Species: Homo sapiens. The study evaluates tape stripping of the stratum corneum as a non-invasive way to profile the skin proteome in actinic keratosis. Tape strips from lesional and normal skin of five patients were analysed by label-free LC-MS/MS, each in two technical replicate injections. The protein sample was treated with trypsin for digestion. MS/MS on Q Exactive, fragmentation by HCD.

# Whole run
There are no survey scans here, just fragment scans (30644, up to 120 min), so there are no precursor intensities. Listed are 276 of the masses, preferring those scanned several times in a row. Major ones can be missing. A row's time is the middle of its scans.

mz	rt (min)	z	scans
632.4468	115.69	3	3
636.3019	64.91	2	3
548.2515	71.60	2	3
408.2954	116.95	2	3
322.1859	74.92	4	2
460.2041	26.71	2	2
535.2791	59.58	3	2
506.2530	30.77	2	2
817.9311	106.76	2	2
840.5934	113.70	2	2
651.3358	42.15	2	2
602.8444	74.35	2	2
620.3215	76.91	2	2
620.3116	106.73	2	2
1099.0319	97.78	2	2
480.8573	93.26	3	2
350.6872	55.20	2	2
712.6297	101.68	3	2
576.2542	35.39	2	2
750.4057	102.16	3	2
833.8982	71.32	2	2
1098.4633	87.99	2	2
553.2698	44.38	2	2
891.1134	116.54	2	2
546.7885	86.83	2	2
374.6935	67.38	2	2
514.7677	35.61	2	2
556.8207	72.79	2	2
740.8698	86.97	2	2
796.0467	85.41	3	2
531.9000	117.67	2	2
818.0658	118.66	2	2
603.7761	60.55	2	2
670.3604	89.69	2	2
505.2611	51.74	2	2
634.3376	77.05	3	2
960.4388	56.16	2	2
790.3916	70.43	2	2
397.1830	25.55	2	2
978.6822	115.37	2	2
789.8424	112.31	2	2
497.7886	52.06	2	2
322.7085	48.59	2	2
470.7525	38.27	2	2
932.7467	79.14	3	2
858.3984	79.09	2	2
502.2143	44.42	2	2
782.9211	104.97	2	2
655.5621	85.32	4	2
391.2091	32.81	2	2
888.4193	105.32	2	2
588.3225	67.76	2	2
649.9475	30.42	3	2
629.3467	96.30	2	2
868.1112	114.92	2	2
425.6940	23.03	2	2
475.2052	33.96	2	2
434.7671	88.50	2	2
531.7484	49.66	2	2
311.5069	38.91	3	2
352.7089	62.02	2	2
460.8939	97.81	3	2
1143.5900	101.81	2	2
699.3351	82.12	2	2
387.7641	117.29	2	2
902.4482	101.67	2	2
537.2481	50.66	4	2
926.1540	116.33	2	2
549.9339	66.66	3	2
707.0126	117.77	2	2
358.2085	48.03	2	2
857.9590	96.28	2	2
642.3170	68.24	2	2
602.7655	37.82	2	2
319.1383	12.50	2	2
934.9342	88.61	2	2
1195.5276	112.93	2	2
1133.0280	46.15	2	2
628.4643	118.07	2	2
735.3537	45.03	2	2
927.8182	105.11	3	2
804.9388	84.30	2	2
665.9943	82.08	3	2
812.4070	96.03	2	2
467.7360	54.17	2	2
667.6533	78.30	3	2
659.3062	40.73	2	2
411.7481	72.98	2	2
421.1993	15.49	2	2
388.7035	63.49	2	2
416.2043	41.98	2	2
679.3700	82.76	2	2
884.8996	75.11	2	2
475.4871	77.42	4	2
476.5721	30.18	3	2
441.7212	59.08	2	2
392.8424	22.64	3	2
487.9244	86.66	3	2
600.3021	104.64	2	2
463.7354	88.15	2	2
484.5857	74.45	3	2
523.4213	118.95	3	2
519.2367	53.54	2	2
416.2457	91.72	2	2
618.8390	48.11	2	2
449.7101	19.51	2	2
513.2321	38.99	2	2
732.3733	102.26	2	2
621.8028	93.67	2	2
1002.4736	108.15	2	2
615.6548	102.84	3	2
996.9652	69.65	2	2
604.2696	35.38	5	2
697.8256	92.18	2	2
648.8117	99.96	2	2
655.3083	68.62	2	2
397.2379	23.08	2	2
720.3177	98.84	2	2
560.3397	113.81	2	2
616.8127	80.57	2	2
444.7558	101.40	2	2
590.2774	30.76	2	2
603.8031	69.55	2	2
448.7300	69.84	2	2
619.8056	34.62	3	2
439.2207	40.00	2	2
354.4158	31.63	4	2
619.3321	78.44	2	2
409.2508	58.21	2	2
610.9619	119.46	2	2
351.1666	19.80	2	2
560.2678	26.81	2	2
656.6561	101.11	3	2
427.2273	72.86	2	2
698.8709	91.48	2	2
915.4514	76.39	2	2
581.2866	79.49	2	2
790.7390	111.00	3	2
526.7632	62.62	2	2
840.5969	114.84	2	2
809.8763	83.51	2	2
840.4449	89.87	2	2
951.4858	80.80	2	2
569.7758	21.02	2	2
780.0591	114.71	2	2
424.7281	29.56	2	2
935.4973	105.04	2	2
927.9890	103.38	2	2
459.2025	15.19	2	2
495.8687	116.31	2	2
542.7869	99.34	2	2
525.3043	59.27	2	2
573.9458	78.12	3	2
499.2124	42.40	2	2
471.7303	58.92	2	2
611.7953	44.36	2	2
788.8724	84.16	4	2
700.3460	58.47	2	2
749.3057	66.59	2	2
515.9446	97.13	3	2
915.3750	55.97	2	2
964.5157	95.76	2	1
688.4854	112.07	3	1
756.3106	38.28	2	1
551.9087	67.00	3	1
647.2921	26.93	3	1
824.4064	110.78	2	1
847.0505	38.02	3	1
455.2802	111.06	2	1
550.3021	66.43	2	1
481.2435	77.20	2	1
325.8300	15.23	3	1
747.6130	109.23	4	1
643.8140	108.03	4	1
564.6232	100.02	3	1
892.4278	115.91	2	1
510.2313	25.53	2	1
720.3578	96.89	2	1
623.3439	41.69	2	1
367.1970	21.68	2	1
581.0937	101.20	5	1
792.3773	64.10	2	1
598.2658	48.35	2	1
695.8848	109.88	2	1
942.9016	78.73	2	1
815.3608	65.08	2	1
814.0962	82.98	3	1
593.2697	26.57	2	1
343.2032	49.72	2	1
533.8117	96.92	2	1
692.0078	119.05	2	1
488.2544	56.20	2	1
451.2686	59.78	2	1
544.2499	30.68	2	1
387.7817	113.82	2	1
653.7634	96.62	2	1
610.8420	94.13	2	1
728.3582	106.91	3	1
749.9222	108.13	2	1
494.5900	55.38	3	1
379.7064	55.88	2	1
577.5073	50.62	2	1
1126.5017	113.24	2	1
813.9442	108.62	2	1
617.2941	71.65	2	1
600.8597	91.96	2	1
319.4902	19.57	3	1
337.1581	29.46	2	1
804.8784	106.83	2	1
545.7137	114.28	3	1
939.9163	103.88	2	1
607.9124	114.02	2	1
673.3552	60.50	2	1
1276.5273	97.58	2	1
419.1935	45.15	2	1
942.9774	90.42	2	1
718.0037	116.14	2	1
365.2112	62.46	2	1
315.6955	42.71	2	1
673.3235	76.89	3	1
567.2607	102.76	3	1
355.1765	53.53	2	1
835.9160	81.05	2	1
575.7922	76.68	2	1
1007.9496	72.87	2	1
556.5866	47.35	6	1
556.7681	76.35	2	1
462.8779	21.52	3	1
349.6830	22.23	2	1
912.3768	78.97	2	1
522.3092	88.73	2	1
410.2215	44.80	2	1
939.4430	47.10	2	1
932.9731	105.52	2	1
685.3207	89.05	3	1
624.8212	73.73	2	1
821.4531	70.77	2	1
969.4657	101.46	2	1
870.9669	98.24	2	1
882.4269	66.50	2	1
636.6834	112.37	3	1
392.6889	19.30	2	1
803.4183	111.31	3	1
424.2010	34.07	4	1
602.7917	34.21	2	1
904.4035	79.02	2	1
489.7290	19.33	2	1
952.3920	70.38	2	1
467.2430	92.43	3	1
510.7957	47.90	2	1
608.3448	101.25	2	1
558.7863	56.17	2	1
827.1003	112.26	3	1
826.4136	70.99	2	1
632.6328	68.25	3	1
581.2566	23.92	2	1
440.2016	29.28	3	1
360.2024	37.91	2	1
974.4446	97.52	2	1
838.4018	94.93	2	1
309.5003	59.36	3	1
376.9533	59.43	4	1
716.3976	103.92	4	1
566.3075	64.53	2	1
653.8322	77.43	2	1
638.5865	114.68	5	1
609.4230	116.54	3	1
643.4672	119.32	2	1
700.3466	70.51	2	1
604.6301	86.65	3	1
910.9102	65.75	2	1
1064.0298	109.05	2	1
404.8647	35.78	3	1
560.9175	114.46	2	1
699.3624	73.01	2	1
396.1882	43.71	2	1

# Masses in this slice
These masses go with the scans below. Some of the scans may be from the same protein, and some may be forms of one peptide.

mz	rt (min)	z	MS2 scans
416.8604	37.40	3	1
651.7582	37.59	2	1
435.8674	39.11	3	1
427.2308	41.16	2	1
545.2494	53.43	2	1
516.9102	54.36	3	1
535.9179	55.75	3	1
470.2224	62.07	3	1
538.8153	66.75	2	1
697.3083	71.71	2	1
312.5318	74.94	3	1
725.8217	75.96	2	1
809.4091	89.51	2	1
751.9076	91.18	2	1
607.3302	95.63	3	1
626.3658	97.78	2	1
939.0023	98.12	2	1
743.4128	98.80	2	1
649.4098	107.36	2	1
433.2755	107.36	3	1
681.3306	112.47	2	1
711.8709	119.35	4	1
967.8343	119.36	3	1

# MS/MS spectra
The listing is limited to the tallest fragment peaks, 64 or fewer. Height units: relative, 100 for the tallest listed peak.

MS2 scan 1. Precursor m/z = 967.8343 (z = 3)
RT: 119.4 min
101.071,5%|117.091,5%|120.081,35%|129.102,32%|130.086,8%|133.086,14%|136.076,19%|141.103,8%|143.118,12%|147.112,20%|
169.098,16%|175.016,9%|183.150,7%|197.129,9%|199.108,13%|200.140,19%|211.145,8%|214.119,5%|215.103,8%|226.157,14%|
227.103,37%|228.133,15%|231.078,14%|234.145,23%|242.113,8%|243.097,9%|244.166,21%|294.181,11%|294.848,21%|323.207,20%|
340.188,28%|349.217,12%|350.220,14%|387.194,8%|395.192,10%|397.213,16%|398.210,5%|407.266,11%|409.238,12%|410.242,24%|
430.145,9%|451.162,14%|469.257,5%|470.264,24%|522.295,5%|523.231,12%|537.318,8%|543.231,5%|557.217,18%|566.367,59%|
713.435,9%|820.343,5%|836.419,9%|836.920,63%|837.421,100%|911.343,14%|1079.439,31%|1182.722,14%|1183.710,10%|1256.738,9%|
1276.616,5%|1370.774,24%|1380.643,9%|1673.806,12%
Assignments: 120.081 = F immonium; 129.102 = y1-H2O; 130.086 = y1-NH3; 147.112 = y1; 226.157 = y2-H2O; 228.133 = int LGG; 242.113 = int GPS; 244.166 = y2; 323.207 = int PPK; 340.188 = int PEL; 395.192 = int PAPE; 523.231 = int PPC(cam)PA; 557.217 = b4; 566.367 = y5; 713.435 = y6; 911.343 = b7; 1079.439 = b9; 1256.738 = y11; 1370.774 = y13
Possible peptides:
1) TH(cam)TC(cam)PPC(cam)PAPELLGGPSVFLFPPKPK	0.25
2) (cam)-THTC(cam)PPC(cam)PAPELLGGPSVFLFPPKPK	0.15
3) something else	0.60
Source protein: Immunoglobulin gamma-1 heavy chain (P0DOX5) (or a close relative), if the peptide is right

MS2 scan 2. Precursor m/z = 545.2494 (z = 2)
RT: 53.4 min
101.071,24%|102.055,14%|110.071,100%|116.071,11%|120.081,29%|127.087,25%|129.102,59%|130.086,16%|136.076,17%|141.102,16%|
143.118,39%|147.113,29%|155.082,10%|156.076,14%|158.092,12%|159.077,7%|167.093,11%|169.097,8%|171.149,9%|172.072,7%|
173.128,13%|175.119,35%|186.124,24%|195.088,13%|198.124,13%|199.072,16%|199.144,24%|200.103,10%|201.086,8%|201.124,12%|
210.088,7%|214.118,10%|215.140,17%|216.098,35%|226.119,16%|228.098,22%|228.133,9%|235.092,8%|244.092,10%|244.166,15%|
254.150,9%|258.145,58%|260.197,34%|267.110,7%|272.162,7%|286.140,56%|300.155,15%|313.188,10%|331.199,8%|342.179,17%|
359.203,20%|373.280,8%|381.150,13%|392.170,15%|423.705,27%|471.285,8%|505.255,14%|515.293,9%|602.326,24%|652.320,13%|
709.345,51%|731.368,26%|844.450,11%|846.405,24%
Assignments: 102.055 = E immonium; 110.071 = H immonium; 120.081 = F immonium; 158.092 = y1-NH3; 175.119 = y1; 216.098 = a2; 244.092 = b2; 381.150 = b3; 392.170 = y3; 423.705 = y7 2+; 505.255 = y4; 652.320 = y5; 709.345 = y6; 846.405 = y7
Possible peptides:
1) (cam)-GEHGFIGC(cam)R	0.70
2) GE(cam)HGFIGC(cam)R	0.05
3) something else	0.25
Source protein: Fascin (FSCN1, Q16658), if the peptide is right

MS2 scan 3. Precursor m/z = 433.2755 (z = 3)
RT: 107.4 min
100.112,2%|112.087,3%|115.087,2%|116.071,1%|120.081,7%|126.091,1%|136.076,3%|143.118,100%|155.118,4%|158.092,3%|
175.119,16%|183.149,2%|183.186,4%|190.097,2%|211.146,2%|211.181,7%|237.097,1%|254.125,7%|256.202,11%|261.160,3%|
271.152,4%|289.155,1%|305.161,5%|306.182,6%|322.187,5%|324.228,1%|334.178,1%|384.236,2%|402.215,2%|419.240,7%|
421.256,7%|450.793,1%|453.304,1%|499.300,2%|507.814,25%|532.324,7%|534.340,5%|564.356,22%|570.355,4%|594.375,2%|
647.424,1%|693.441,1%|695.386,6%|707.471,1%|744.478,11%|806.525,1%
Assignments: 112.087 = R-NH3 immonium; 120.081 = F immonium; 143.118 = a1; 158.092 = y1-NH3; 175.119 = y1; 183.149 = int PI-CO; 211.146 = int PI; 256.202 = a2; 271.152 = int NR; 305.161 = y2-NH3; 322.187 = y2; 324.228 = int PII; 384.236 = int INR; 421.256 = y3; 450.793 = y7 2+; 499.300 = y8-NH3 2+; 507.814 = y8 2+; 534.340 = y4; 564.356 = y9 2+; 647.424 = y5; 744.478 = y6
Possible peptides:
1) (cam)-LINRPIIVFR	0.90
Source protein: Fascin (FSCN1, Q16658)

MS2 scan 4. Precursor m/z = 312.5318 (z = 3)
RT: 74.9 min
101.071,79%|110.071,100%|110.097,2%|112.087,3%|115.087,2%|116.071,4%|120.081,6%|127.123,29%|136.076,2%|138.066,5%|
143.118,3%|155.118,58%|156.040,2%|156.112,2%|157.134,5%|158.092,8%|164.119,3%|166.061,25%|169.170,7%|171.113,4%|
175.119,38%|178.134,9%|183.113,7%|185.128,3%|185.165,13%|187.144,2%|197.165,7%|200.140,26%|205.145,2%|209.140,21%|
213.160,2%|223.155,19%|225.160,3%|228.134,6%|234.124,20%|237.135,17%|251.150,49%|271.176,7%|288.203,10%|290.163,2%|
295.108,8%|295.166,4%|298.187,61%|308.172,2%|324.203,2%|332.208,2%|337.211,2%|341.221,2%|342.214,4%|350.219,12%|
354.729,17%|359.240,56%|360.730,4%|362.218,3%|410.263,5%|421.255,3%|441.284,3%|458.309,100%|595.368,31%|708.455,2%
Assignments: 101.071 = a1; 110.071 = H immonium; 112.087 = R-NH3 immonium; 143.118 = int VA-CO; 157.134 = int AL-CO; 158.092 = y1-NH3; 171.113 = int VA; 175.119 = y1; 185.128 = int AL; 185.165 = int VL-CO; 200.140 = a2; 209.140 = int HV-CO; 213.160 = int VL; 223.155 = int LH-CO; 228.134 = b2; 237.135 = int HV; 251.150 = int LH; 271.176 = y2-NH3; 288.203 = y2; 298.187 = y5 2+; 308.172 = int HVA; 341.221 = b3; 342.214 = y3-NH3; 350.219 = int VLH; 354.729 = y6 2+; 359.240 = y3; 421.255 = int LHVA; 441.284 = y4-NH3; 458.309 = y4; 595.368 = y5; 708.455 = y6
Possible peptides:
1) (cam)-AVLHVALR	0.70
2) something else	0.30
Source protein: Glucose-6-phosphate isomerase (GPI, P06744), if the peptide is right

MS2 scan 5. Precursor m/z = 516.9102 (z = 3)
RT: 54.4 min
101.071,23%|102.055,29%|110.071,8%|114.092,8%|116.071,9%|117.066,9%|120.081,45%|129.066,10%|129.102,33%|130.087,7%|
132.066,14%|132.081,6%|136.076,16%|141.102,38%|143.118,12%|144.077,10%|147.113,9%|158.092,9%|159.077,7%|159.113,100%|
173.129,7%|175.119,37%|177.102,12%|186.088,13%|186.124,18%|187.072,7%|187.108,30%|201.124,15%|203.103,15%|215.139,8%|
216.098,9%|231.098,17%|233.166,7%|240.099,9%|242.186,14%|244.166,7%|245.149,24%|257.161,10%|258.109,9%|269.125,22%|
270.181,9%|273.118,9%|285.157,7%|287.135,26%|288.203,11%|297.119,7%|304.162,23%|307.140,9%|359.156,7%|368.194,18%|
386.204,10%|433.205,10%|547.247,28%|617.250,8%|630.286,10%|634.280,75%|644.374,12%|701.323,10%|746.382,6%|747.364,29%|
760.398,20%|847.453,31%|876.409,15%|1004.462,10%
Assignments: 101.071 = Q immonium; 102.055 = E immonium; 158.092 = y1-NH3; 159.113 = a2; 175.119 = y1; 187.108 = b2; 240.099 = int GAE-H2O; 258.109 = int GAE; 287.135 = y2-NH3; 304.162 = y2; 359.156 = int TEQ; 433.205 = y3; 547.247 = y4; 617.250 = y5-NH3; 634.280 = y5; 747.364 = y6; 876.409 = y7; 1004.462 = y9
Possible peptides:
1) SVTEQGAELSNEER	0.99
Source protein: 14-3-3 protein zeta/delta (YWHAZ, P63104)

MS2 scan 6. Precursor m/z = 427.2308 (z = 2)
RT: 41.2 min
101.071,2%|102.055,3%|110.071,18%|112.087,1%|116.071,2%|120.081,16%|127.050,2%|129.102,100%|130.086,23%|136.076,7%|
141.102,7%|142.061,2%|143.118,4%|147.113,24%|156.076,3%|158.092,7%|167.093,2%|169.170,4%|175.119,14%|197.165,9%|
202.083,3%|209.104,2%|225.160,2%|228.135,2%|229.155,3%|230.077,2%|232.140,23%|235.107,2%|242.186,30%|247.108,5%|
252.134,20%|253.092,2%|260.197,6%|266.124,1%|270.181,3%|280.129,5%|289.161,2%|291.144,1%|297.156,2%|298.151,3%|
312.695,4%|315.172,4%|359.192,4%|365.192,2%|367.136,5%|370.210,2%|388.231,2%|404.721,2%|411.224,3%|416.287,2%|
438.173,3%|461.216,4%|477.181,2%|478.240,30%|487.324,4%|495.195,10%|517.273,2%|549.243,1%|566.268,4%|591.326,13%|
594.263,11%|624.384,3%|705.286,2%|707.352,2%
Assignments: 110.071 = H immonium; 129.102 = y1-H2O; 130.086 = y1-NH3; 147.113 = y1; 202.083 = a2; 228.135 = int AGV; 230.077 = b2; 242.186 = y2-H2O; 260.197 = y2; 266.124 = int HAG; 270.181 = int GVL; 312.695 = y6 2+; 365.192 = int HAGV; 367.136 = b3; 370.210 = y7 2+; 416.287 = y4; 438.173 = b4; 477.181 = b5-H2O; 487.324 = y5; 495.195 = b5; 566.268 = a6; 594.263 = b6; 624.384 = y6; 707.352 = b7
Possible peptides:
1) (cam)-GDHAGVLK	0.85
2) something else	0.15
Source protein: Fascin (FSCN1, Q16658)

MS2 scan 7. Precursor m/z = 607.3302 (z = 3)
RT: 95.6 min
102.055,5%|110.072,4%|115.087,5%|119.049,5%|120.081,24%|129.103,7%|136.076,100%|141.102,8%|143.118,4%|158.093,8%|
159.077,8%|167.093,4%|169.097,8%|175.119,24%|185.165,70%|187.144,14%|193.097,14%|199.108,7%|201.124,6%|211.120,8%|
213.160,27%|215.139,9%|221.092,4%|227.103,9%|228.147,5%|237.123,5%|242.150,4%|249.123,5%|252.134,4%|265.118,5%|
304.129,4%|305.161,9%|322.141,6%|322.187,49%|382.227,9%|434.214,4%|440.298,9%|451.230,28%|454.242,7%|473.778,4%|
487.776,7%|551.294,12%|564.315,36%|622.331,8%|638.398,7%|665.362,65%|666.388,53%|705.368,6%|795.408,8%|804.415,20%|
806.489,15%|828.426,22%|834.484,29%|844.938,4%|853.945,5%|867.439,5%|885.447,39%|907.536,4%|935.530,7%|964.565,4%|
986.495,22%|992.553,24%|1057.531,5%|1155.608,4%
Assignments: 102.055 = E immonium; 120.081 = F immonium; 136.076 = Y immonium; 141.102 = int PA-CO; 158.093 = y1-NH3; 159.077 = int TG; 169.097 = int PA; 175.119 = y1; 185.165 = a2; 187.144 = int TL-CO; 193.097 = int GY-CO; 199.108 = int PE-CO; 213.160 = b2; 215.139 = int TL; 221.092 = int GY; 227.103 = int PE; 228.147 = int AR; 237.123 = int YT-CO; 265.118 = int YT; 304.129 = int TGY-H2O; 305.161 = y2-NH3; 322.141 = int TGY; 322.187 = y2; 382.227 = b7 2+; 440.298 = b4; 451.230 = y3; 454.242 = int ARPE; 487.776 = b10-H2O 2+; 564.315 = y4; 638.398 = a6; 665.362 = y5; 666.388 = b6; 795.408 = y14-H2O 2+; 804.415 = y14 2+; 806.489 = a8; 828.426 = y6; 834.484 = b8; 844.938 = y15-H2O 2+; 853.945 = y15 2+; 867.439 = y7-H2O; 885.447 = y7; 907.536 = a9; 935.530 = b9; 986.495 = y8; 992.553 = b10; 1057.531 = y9; 1155.608 = b11
Possible peptides:
1) LVARPEPATGYTLEFR	0.99
Source protein: Fascin (FSCN1, Q16658)

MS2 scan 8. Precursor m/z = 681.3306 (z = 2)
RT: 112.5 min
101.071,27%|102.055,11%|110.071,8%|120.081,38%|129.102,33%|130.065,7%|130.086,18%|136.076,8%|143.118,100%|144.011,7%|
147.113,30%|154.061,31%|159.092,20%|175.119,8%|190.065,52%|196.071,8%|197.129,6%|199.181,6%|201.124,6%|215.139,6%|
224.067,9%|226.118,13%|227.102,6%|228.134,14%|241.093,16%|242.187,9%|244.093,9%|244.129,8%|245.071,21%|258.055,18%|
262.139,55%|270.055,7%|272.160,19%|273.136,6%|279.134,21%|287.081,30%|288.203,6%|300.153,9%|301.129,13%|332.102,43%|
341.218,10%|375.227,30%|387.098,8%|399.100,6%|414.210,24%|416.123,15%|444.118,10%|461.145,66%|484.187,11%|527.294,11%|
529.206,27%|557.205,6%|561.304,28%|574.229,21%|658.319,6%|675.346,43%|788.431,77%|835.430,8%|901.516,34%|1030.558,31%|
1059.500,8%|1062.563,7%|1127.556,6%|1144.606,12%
Assignments: 102.055 = E immonium; 129.102 = y1-H2O; 130.086 = y1-NH3; 147.113 = y1; 159.092 = W immonium; 190.065 = a1; 228.134 = int IN; 244.093 = int NE; 244.129 = y2-H2O; 262.139 = y2; 273.136 = int NW-CO; 301.129 = int NW; 332.102 = b2; 341.218 = int IIN; 375.227 = y3; 444.118 = b3-NH3; 461.145 = b3; 527.294 = int IINW; 557.205 = b4-NH3; 561.304 = y4; 574.229 = b4; 658.319 = y5-NH3; 675.346 = y5; 788.431 = y6; 901.516 = y7; 1030.558 = y8; 1144.606 = y9
Possible peptides:
1) (cam)-C(cam)NEIINWLDK	0.90
Source protein: Heat shock cognate 71 kDa protein (HSPA8, P11142)

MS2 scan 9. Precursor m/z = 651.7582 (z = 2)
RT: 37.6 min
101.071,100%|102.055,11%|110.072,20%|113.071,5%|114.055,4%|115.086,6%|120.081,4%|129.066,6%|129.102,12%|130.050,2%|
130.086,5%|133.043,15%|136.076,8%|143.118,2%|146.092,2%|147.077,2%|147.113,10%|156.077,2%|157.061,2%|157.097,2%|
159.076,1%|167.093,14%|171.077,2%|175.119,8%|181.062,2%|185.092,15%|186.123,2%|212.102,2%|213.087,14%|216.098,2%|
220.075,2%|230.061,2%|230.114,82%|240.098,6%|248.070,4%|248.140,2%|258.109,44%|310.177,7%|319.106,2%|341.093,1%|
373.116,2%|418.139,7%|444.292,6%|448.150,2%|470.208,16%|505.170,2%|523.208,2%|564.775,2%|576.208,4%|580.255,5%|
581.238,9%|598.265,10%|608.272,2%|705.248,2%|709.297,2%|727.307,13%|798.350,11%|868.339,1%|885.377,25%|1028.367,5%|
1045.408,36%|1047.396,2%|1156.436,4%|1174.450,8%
Assignments: 101.071 = a1; 102.055 = E immonium; 129.066 = b1; 129.102 = y1-H2O; 130.086 = y1-NH3; 133.043 = C(cam) immonium; 136.076 = Y immonium; 147.113 = y1; 159.076 = int SA; 220.075 = int C(cam)S-CO; 230.061 = int C(cam)S-H2O; 230.114 = a2; 240.098 = b2-H2O; 248.070 = int C(cam)S; 258.109 = b2; 310.177 = y2; 319.106 = int C(cam)SA; 418.139 = b3; 448.150 = int EC(cam)SA; 470.208 = y3; 505.170 = b4; 523.208 = y8 2+; 576.208 = b5; 580.255 = y4-H2O; 581.238 = y4-NH3; 598.265 = y4; 705.248 = b6; 709.297 = y5-H2O; 727.307 = y5; 798.350 = y6; 885.377 = y7; 1045.408 = y8; 1156.436 = y9-H2O; 1174.450 = y9
Possible peptides:
1) (cam)-AEC(cam)SAEQC(cam)YK	0.80
2) something else	0.20
Source protein: NADP-dependent malic enzyme (ME1, P48163), if the peptide is right

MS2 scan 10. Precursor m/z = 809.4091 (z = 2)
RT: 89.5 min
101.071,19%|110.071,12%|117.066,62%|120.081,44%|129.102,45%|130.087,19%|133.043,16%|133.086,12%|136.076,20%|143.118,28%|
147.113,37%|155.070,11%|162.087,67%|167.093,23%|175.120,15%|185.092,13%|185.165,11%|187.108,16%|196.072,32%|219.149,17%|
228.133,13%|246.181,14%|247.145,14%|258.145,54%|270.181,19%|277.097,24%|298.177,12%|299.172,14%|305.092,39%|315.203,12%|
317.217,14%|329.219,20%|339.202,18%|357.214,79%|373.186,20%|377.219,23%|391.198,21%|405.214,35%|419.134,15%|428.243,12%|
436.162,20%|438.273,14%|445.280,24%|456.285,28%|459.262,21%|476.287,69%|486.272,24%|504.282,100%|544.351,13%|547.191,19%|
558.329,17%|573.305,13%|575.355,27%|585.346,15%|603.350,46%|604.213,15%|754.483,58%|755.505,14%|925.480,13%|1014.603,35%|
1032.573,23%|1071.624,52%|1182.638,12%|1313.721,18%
Assignments: 101.071 = Q immonium; 117.066 = a1; 129.102 = y1-H2O; 130.087 = y1-NH3; 133.043 = C(cam) immonium; 136.076 = Y immonium; 147.113 = y1; 246.181 = y2; 277.097 = a2; 299.172 = int VQA; 305.092 = b2; 317.217 = y3; 419.134 = b3; 428.243 = y4-NH3; 438.273 = int PLVQ; 445.280 = y4; 544.351 = y5; 547.191 = b4; 604.213 = b5; 754.483 = y7; 1014.603 = y9; 1071.624 = y10; 1182.638 = y11-NH3; 1313.721 = y12
Possible peptides:
1) (cam)-SC(cam)NQGPYPLVQAVK	0.85
2) something else	0.15
Source protein: Chitinase-3-like protein 2 (CHI3L2, Q15782)

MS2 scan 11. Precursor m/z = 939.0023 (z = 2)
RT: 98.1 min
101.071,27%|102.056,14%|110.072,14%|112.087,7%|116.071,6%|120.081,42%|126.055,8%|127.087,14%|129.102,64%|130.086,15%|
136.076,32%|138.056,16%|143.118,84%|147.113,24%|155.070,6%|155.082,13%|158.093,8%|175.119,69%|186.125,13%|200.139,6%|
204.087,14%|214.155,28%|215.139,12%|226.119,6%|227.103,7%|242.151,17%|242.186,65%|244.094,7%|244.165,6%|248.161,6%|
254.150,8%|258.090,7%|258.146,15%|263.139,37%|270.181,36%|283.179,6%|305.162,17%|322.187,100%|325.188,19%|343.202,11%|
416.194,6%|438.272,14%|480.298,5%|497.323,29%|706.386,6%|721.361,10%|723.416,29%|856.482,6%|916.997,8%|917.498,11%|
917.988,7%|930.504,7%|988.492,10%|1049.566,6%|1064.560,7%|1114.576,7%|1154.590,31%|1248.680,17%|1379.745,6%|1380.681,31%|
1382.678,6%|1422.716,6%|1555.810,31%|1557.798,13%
Assignments: 102.056 = E immonium; 112.087 = R-NH3 immonium; 120.081 = F immonium; 136.076 = Y immonium; 143.118 = a1; 158.093 = y1-NH3; 175.119 = y1; 215.139 = int TL; 227.103 = int PE; 242.186 = a2; 270.181 = b2; 305.162 = y2-NH3; 322.187 = y2; 480.298 = b4-NH3; 497.323 = b4; 706.386 = b6-NH3; 723.416 = b6; 1049.566 = b10; 1154.590 = y10; 1380.681 = y12; 1555.810 = b14
Possible peptides:
1) (cam)-LVARPEPATGYTLEFR	0.25
2) something else	0.75
Source protein: Fascin (FSCN1, Q16658), if the peptide is right

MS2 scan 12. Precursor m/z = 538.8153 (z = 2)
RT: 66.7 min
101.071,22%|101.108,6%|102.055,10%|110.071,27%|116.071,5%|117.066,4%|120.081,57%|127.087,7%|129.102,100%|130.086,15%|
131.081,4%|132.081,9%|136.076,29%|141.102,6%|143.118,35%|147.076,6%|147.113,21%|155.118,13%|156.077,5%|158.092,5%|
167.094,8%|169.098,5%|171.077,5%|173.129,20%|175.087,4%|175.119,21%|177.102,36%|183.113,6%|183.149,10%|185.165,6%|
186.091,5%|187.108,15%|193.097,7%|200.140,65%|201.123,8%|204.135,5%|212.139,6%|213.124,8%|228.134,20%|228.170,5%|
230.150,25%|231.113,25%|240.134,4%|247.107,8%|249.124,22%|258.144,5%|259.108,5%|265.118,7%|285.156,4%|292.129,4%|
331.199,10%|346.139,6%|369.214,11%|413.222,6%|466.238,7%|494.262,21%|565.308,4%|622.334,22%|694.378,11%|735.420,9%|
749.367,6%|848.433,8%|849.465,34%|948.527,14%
Assignments: 101.108 = a1; 136.076 = Y immonium; 158.092 = y1-NH3; 175.119 = y1; 228.170 = b2; 466.238 = y4; 565.308 = y5; 622.334 = y6; 735.420 = y7; 849.465 = y8; 948.527 = y9
Possible peptides:
1) KVNLGVGAYR	0.98
Source protein: Aspartate aminotransferase, cytoplasmic (GOT1, P17174)

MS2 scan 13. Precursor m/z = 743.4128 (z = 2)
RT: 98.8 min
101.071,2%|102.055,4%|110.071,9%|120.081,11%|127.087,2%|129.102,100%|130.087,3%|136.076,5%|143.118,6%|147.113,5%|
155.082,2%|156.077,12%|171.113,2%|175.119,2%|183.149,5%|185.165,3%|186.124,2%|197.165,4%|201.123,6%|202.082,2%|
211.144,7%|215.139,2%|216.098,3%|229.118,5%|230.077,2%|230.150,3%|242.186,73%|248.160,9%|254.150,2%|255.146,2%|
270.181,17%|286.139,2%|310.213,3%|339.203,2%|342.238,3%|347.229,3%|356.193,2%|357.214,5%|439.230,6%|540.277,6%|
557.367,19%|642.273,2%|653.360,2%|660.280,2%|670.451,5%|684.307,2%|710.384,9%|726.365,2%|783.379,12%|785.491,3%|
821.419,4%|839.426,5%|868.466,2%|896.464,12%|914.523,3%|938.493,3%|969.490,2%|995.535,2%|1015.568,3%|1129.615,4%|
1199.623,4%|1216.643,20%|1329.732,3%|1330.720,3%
Assignments: 102.055 = E immonium; 129.102 = a1; 130.087 = y1-NH3; 147.113 = y1; 183.149 = int LP-CO; 201.123 = int LS; 202.082 = int SN; 211.144 = int LP; 216.098 = int NT; 229.118 = int DL; 230.150 = y2-H2O; 242.186 = a2; 248.160 = y2; 270.181 = b2; 310.213 = int PLV; 339.203 = b3-H2O; 347.229 = y3; 357.214 = b3; 557.367 = y5; 670.451 = y6; 914.523 = y8; 1015.568 = y9; 1129.615 = y10; 1199.623 = y11-NH3; 1216.643 = y11; 1329.732 = y12
Possible peptides:
1) (cam)-VLSNTEDLPLVTK	0.85
2) something else	0.15
Source protein: Secreted Ly-6/uPAR domain-containing protein 2 (SLURP2, P0DP57) (or a close relative)

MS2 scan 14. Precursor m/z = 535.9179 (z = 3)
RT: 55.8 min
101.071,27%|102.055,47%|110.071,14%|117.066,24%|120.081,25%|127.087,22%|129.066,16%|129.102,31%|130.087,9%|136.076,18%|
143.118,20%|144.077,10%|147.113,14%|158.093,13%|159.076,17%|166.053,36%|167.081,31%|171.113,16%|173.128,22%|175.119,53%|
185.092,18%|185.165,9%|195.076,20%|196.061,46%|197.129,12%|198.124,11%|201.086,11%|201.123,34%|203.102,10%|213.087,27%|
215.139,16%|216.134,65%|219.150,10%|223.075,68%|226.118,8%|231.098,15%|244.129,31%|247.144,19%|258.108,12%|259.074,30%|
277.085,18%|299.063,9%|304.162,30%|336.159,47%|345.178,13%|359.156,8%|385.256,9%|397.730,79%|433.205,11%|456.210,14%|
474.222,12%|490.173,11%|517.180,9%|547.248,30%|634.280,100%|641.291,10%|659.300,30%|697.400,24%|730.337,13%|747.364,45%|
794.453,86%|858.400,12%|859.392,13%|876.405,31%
Against scan 5, the neutral mass is about 57.02 Da heavier. Shared peaks include scan 5's y1, y2, y3, y4, y5, y6 and y7. Shifted by that mass: scan 5's b2 to 244.129.
Assignments: 101.071 = Q immonium; 102.055 = E immonium; 117.066 = a1; 158.093 = y1-NH3; 175.119 = y1; 216.134 = a2; 226.118 = b2-H2O; 244.129 = b2; 258.108 = int GAE; 304.162 = y2; 345.178 = b3; 359.156 = int TEQ; 433.205 = y3; 456.210 = b4-H2O; 474.222 = b4; 547.248 = y4; 634.280 = y5; 641.291 = b6-H2O; 659.300 = b6; 730.337 = b7; 747.364 = y6; 858.400 = y7-H2O; 876.405 = y7
Possible peptides:
1) (cam)-SVTEQGAELSNEER	0.70
2) something else	0.30
Source protein: 14-3-3 protein zeta/delta (YWHAZ, P63104), if the peptide is right

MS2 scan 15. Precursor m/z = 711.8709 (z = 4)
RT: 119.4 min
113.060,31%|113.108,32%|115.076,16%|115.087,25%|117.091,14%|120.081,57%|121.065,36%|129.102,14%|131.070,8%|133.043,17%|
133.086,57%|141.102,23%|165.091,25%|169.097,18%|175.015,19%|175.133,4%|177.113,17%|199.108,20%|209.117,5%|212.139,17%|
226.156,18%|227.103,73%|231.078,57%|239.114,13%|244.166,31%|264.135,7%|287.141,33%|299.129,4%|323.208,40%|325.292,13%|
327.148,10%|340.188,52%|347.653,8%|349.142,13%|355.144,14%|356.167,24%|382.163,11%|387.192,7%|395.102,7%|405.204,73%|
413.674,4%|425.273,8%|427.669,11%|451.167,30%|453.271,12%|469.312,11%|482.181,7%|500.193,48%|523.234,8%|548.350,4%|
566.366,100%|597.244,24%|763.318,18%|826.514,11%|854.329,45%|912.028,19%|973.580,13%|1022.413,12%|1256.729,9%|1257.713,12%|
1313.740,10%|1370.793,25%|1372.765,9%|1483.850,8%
Assignments: 120.081 = F immonium; 129.102 = y1-H2O; 133.043 = C(cam) immonium; 226.156 = y2-H2O; 239.114 = b2; 244.166 = y2; 299.129 = b5 2+; 323.208 = int PPK; 340.188 = int PEL; 347.653 = b6 2+; 355.144 = int C(cam)PP; 427.669 = b7 2+; 453.271 = int PELL; 469.312 = y4; 482.181 = b4-H2O; 500.193 = b4; 523.234 = int PPC(cam)PA; 566.366 = y5; 597.244 = b5; 826.514 = y7; 854.329 = b7; 912.028 = y17 2+; 973.580 = y8; 1022.413 = b9; 1256.729 = y11; 1370.793 = y13; 1483.850 = y14
Possible peptides:
1) THTC(cam)PPC(cam)PAPELLGGPSVFLFPPKPK	0.99
Source protein: Immunoglobulin gamma-1 heavy chain (P0DOX5) (or a close relative)

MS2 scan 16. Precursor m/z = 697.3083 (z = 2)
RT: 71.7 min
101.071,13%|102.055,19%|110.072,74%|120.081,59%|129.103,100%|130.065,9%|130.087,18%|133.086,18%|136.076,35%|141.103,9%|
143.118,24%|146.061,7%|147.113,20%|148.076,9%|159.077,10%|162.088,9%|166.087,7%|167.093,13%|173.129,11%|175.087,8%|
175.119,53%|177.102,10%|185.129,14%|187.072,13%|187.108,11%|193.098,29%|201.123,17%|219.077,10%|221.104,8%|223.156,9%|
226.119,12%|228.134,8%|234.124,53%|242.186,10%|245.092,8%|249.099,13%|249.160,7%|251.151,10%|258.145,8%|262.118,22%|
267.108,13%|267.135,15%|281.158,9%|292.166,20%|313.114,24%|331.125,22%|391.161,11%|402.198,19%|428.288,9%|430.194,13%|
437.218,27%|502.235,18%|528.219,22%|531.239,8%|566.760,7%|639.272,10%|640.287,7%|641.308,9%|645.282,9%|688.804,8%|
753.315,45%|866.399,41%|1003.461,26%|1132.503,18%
Assignments: 102.055 = E immonium; 110.072 = H immonium; 120.081 = F immonium; 175.119 = y1; 223.156 = int HL-CO; 228.134 = int LN; 234.124 = a2; 245.092 = b2-NH3; 249.099 = int EH-H2O; 251.151 = int HL; 262.118 = b2; 267.108 = int EH; 391.161 = b3; 430.194 = int LNSD; 437.218 = y3; 502.235 = y8 2+; 528.219 = b4; 566.760 = y9 2+; 639.272 = y5; 640.287 = y10 2+; 641.308 = b5; 688.804 = precursor-NH3 2+; 753.315 = y6; 866.399 = y7; 1003.461 = y8; 1132.503 = y9
Possible peptides:
1) NFEHLNSDFDR	0.99
Source protein: NADP-dependent malic enzyme (ME1, P48163)

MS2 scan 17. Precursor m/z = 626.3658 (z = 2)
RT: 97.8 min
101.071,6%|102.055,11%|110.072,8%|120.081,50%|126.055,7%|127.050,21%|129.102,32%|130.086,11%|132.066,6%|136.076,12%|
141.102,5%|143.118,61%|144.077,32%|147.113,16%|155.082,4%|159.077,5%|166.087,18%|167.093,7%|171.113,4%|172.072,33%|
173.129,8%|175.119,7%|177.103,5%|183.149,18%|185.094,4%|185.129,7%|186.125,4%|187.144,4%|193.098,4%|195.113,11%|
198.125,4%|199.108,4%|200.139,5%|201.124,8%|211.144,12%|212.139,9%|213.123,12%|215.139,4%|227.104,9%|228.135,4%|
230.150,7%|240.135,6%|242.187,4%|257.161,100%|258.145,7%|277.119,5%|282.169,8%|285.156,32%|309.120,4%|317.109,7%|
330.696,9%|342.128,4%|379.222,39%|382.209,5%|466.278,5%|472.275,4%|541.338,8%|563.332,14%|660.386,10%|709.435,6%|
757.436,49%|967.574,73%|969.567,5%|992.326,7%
Assignments: 144.077 = a1; 172.072 = b1; 175.119 = y1; 183.149 = int LP-CO; 195.113 = int PP; 211.144 = int LP; 257.161 = a2; 282.169 = y5 2+; 285.156 = b2; 330.696 = y6 2+; 379.222 = y7 2+; 382.209 = b3; 466.278 = y4; 563.332 = y5; 660.386 = y6; 757.436 = y7; 967.574 = y9
Possible peptides:
1) (cam)-NLPLPPPPPPR	0.85
2) something else	0.15
Source protein: Heterogeneous nuclear ribonucleoprotein K (HNRNPK, P61978)

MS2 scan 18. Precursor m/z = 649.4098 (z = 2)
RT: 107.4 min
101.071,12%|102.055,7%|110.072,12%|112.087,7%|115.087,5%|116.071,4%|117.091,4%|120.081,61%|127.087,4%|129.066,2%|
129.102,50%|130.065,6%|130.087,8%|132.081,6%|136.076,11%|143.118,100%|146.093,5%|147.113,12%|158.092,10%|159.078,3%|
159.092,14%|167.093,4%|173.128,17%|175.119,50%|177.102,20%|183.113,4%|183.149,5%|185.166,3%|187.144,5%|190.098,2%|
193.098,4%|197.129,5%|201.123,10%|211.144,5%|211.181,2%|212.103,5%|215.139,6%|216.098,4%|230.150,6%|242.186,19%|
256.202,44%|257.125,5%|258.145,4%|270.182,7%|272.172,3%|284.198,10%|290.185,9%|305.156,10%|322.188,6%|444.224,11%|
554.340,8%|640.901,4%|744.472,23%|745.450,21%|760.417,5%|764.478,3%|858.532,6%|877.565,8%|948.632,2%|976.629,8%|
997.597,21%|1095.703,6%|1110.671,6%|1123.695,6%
The same neutral mass as scan 3, at another charge and at about the same time. The peaks in common include scan 3's y1, y2 and y6.
Assignments: 112.087 = R-NH3 immonium; 120.081 = F immonium; 143.118 = a1; 158.092 = y1-NH3; 175.119 = y1; 183.149 = int PI-CO; 211.144 = int PI; 256.202 = a2; 284.198 = b2; 305.156 = y2-NH3; 322.188 = y2; 554.340 = b4; 640.901 = precursor-NH3 2+; 744.472 = y6; 764.478 = b6; 877.565 = b7; 948.632 = a8; 976.629 = b8; 997.597 = y8-NH3; 1095.703 = a9; 1110.671 = y9-NH3; 1123.695 = b9
Possible peptides:
1) (cam)-LINRPIIVFR	0.60
2) something else	0.40
Source protein: Fascin (FSCN1, Q16658), if the peptide is right

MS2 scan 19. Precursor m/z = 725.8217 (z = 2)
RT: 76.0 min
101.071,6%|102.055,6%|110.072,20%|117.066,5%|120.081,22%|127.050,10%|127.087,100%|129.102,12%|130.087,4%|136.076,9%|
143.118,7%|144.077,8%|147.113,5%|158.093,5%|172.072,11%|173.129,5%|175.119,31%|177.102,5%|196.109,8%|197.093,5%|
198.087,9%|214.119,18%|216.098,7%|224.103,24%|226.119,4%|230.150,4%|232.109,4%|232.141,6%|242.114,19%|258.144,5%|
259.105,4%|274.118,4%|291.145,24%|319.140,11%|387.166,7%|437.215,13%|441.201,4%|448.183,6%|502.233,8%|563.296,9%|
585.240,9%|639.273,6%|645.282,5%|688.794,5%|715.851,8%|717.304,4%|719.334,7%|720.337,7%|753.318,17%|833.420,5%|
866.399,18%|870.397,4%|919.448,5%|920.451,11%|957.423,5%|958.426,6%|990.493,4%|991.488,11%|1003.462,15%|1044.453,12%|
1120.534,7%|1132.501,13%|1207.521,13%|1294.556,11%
Against scan 16, the neutral mass is about 57.03 Da heavier. Recurring here: scan 16's y1, y3, y5, y6, y7, y8, y8 2+ and y9. Shifted by that mass: scan 16's b2 to 319.140, b3 to 448.183, b4 to 585.240.
Assignments: 102.055 = E immonium; 110.072 = H immonium; 120.081 = F immonium; 144.077 = a1; 158.093 = y1-NH3; 172.072 = b1; 175.119 = y1; 291.145 = a2; 319.140 = b2; 437.215 = y3; 441.201 = b7-H2O 2+; 448.183 = b3; 502.233 = y8 2+; 585.240 = b4; 639.273 = y5; 717.304 = precursor-NH3 2+; 753.318 = y6; 866.399 = y7; 1003.462 = y8; 1132.501 = y9
Possible peptides:
1) (cam)-NFEHLNSDFDR	0.90
Source protein: NADP-dependent malic enzyme (ME1, P48163)

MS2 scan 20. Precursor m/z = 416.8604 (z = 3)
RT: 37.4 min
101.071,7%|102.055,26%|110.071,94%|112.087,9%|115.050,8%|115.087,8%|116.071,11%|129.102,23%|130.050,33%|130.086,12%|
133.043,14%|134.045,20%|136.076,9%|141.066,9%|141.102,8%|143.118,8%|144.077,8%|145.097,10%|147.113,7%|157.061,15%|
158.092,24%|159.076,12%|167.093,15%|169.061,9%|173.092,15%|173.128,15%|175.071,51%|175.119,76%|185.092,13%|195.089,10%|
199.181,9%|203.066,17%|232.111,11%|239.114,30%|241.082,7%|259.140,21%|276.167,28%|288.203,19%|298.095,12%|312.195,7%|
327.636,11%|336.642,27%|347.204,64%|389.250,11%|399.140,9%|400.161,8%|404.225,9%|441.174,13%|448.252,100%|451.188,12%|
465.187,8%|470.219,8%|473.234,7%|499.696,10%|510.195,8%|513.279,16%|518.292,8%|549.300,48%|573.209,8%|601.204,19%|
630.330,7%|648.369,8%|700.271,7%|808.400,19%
Assignments: 110.071 = H immonium; 112.087 = R-NH3 immonium; 133.043 = C(cam) immonium; 145.097 = int TA-CO; 158.092 = y1-NH3; 173.092 = int TA; 175.071 = a2; 175.119 = y1; 203.066 = b2; 239.114 = int TH; 259.140 = y2-NH3; 276.167 = y2; 298.095 = int HC(cam); 347.204 = y3; 441.174 = b4; 448.252 = y4; 473.234 = y8 2+; 549.300 = y5; 573.209 = a5; 601.204 = b5; 648.369 = y6; 700.271 = b6; 808.400 = y7
Possible peptides:
1) DSTHC(cam)VTTATR	0.99
Source protein: Secreted Ly-6/uPAR domain-containing protein 2 (SLURP2, P0DP57) (or a close relative)

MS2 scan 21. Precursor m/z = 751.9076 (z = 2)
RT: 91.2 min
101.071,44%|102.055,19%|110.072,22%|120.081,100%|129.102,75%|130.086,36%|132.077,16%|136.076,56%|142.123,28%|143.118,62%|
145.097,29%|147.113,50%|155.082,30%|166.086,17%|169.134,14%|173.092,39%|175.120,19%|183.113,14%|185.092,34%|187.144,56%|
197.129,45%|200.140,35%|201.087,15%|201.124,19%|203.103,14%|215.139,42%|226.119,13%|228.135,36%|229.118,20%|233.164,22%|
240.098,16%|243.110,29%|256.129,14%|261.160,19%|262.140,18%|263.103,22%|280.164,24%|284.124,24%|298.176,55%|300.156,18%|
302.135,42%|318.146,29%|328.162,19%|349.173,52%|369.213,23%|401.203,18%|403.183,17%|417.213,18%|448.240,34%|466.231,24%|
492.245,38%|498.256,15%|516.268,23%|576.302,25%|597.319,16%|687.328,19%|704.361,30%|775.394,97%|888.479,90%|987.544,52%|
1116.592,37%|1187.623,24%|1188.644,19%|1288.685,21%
Assignments: 101.071 = Q immonium; 102.055 = E immonium; 129.102 = y1-H2O; 130.086 = y1-NH3; 145.097 = int TA-CO; 147.113 = y1; 155.082 = int TA-H2O; 173.092 = int TA; 185.092 = int TT-H2O; 187.144 = a2; 197.129 = b2-H2O; 200.140 = int QV-CO; 201.087 = int AE; 201.124 = int EV-CO; 203.103 = int TT; 215.139 = b2; 228.135 = int QV; 229.118 = int EV; 262.140 = y2; 284.124 = int TAE-H2O; 298.176 = b3-H2O; 300.156 = int AEV; 302.135 = int TAE; 328.162 = int AQQ; 349.173 = y3; 369.213 = b4-H2O; 401.203 = int TAEV; 403.183 = int TTAE; 448.240 = y4; 498.256 = b5-H2O; 516.268 = b5; 576.302 = y5; 597.319 = b6-H2O; 687.328 = y6-NH3; 704.361 = y6; 775.394 = y7; 888.479 = y8; 987.544 = y9; 1116.592 = y10; 1187.623 = y11; 1288.685 = y12
Possible peptides:
1) LTTAEVIAQQVSDK	0.99
Source protein: NADP-dependent malic enzyme (ME1, P48163)

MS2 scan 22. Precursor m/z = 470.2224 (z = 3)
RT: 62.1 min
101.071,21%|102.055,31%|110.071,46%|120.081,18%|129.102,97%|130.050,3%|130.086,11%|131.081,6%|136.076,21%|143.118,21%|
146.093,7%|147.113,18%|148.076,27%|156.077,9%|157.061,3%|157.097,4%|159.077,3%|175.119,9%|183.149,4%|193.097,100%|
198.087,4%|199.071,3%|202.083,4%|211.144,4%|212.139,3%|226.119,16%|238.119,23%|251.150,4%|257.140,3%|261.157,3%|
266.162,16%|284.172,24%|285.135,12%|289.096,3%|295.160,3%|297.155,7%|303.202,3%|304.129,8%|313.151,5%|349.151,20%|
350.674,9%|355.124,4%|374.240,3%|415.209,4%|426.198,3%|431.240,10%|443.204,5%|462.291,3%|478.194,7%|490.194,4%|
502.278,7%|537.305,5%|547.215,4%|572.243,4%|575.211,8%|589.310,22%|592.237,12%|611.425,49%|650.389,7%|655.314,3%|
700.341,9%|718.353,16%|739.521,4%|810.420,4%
Assignments: 101.071 = Q immonium; 102.055 = E immonium; 110.071 = H immonium; 120.081 = F immonium; 129.102 = y1-H2O; 130.086 = y1-NH3; 131.081 = int SA-CO; 136.076 = Y immonium; 147.113 = y1; 157.097 = int GV; 159.077 = int SA; 193.097 = a1; 257.140 = int FH-CO; 266.162 = y2-H2O; 284.172 = y2; 285.135 = int FH; 295.160 = y5 2+; 349.151 = b2; 350.674 = y6-H2O 2+; 431.240 = y3; 443.204 = int SAFH; 478.194 = b3; 502.278 = y4; 575.211 = b5-NH3; 589.310 = y5; 592.237 = b5; 700.341 = y6-H2O; 718.353 = y6
Possible peptides:
1) (cam)-YQEGGVESAFHK	0.75
2) something else	0.25
Source protein: Macrophage-capping protein (CAPG, P40121), if the peptide is right

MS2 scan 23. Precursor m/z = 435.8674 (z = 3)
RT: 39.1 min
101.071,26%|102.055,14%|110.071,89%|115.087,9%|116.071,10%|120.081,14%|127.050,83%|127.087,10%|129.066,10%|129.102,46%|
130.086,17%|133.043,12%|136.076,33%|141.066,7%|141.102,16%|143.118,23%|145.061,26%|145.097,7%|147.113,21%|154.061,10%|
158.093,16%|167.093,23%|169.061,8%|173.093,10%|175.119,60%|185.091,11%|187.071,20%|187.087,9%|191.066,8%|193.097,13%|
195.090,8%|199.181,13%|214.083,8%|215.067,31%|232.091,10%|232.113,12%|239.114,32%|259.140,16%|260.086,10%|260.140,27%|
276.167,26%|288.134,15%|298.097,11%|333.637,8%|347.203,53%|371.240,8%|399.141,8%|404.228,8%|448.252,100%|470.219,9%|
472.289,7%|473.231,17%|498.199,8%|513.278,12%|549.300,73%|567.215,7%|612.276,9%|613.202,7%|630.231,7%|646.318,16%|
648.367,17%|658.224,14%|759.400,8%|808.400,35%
Relative to scan 20, the neutral mass is about 57.02 Da heavier. The peaks in common include that scan's y1, y2, y3, y4, y5, y6, y7 and y8 2+. Shifted by that mass: that scan's b2 to 260.086, b4 to 498.199, b5 to 658.224.
Assignments: 110.071 = H immonium; 133.043 = C(cam) immonium; 145.061 = a1; 145.097 = int TA-CO; 158.093 = y1-NH3; 173.093 = int TA; 175.119 = y1; 232.091 = a2; 239.114 = int TH; 259.140 = y2-NH3; 260.086 = b2; 276.167 = y2; 298.097 = int HC(cam); 347.203 = y3; 399.141 = int THC(cam); 448.252 = y4; 473.231 = y8 2+; 498.199 = b4; 549.300 = y5; 630.231 = a5; 648.367 = y6; 658.224 = b5; 808.400 = y7
Possible peptides:
1) (cam)-DSTHC(cam)VTTATR	0.70
2) something else	0.30
Source protein: Secreted Ly-6/uPAR domain-containing protein 2 (SLURP2, P0DP57) (or a close relative), if the peptide is right

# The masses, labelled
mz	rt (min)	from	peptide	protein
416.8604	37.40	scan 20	DSTHC(cam)VTTATR	SLURP2 (or a close relative)
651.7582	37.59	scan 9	(cam)-AEC(cam)SAEQC(cam)YK (uncertain)	ME1, if the peptide is right
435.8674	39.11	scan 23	(cam)-DSTHC(cam)VTTATR (uncertain)	SLURP2 (or a close relative), if the peptide is right
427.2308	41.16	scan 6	(cam)-GDHAGVLK	FSCN1
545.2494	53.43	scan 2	(cam)-GEHGFIGC(cam)R (uncertain)	FSCN1, if the peptide is right
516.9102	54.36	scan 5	SVTEQGAELSNEER	YWHAZ
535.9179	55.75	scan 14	(cam)-SVTEQGAELSNEER (uncertain)	YWHAZ, if the peptide is right
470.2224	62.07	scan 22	(cam)-YQEGGVESAFHK (uncertain)	CAPG, if the peptide is right
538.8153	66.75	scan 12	KVNLGVGAYR	GOT1
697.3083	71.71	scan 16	NFEHLNSDFDR	ME1
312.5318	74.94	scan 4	(cam)-AVLHVALR (uncertain)	GPI, if the peptide is right
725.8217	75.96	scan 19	(cam)-NFEHLNSDFDR	ME1
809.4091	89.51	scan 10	(cam)-SC(cam)NQGPYPLVQAVK	CHI3L2
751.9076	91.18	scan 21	LTTAEVIAQQVSDK	ME1
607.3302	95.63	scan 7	LVARPEPATGYTLEFR	FSCN1
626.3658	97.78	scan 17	(cam)-NLPLPPPPPPR	HNRNPK
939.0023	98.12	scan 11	(cam)-LVARPEPATGYTLEFR (only a guess)	FSCN1, if the peptide is right
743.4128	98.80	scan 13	(cam)-VLSNTEDLPLVTK	SLURP2 (or a close relative)
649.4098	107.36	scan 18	(cam)-LINRPIIVFR (uncertain)	FSCN1, if the peptide is right
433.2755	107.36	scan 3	(cam)-LINRPIIVFR	FSCN1
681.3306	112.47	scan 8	(cam)-C(cam)NEIINWLDK	HSPA8
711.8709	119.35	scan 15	THTC(cam)PPC(cam)PAPELLGGPSVFLFPPKPK	Immunoglobulin gamma-1 heavy chain (P0DOX5) (or a close relative)
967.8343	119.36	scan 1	TH(cam)TC(cam)PPC(cam)PAPELLGGPSVFLFPPKPK (only a guess)	Immunoglobulin gamma-1 heavy chain (P0DOX5) (or a close relative), if the peptide is right

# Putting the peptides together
- Scans 3, 6 and 7: 3 peptides of Fascin (FSCN1, Q16658). These scans cover residues 202-217, 380-389 and 472-479 of its 493 residues. Scans 2, 11 and 18 may belong here too.
- Scans 13 and 20: 2 peptides of Secreted Ly-6/uPAR domain-containing protein 2 (SLURP2, P0DP57). These scans cover residues 43-66 of its 97 residues. Each could also come from a close relative. Scan 23 may belong here too.
- Scans 16, 19 and 21: 2 peptides of NADP-dependent malic enzyme (ME1, P48163). These scans cover residues 61-71 and 479-492 of its 572 residues. Scan 9 may belong here too.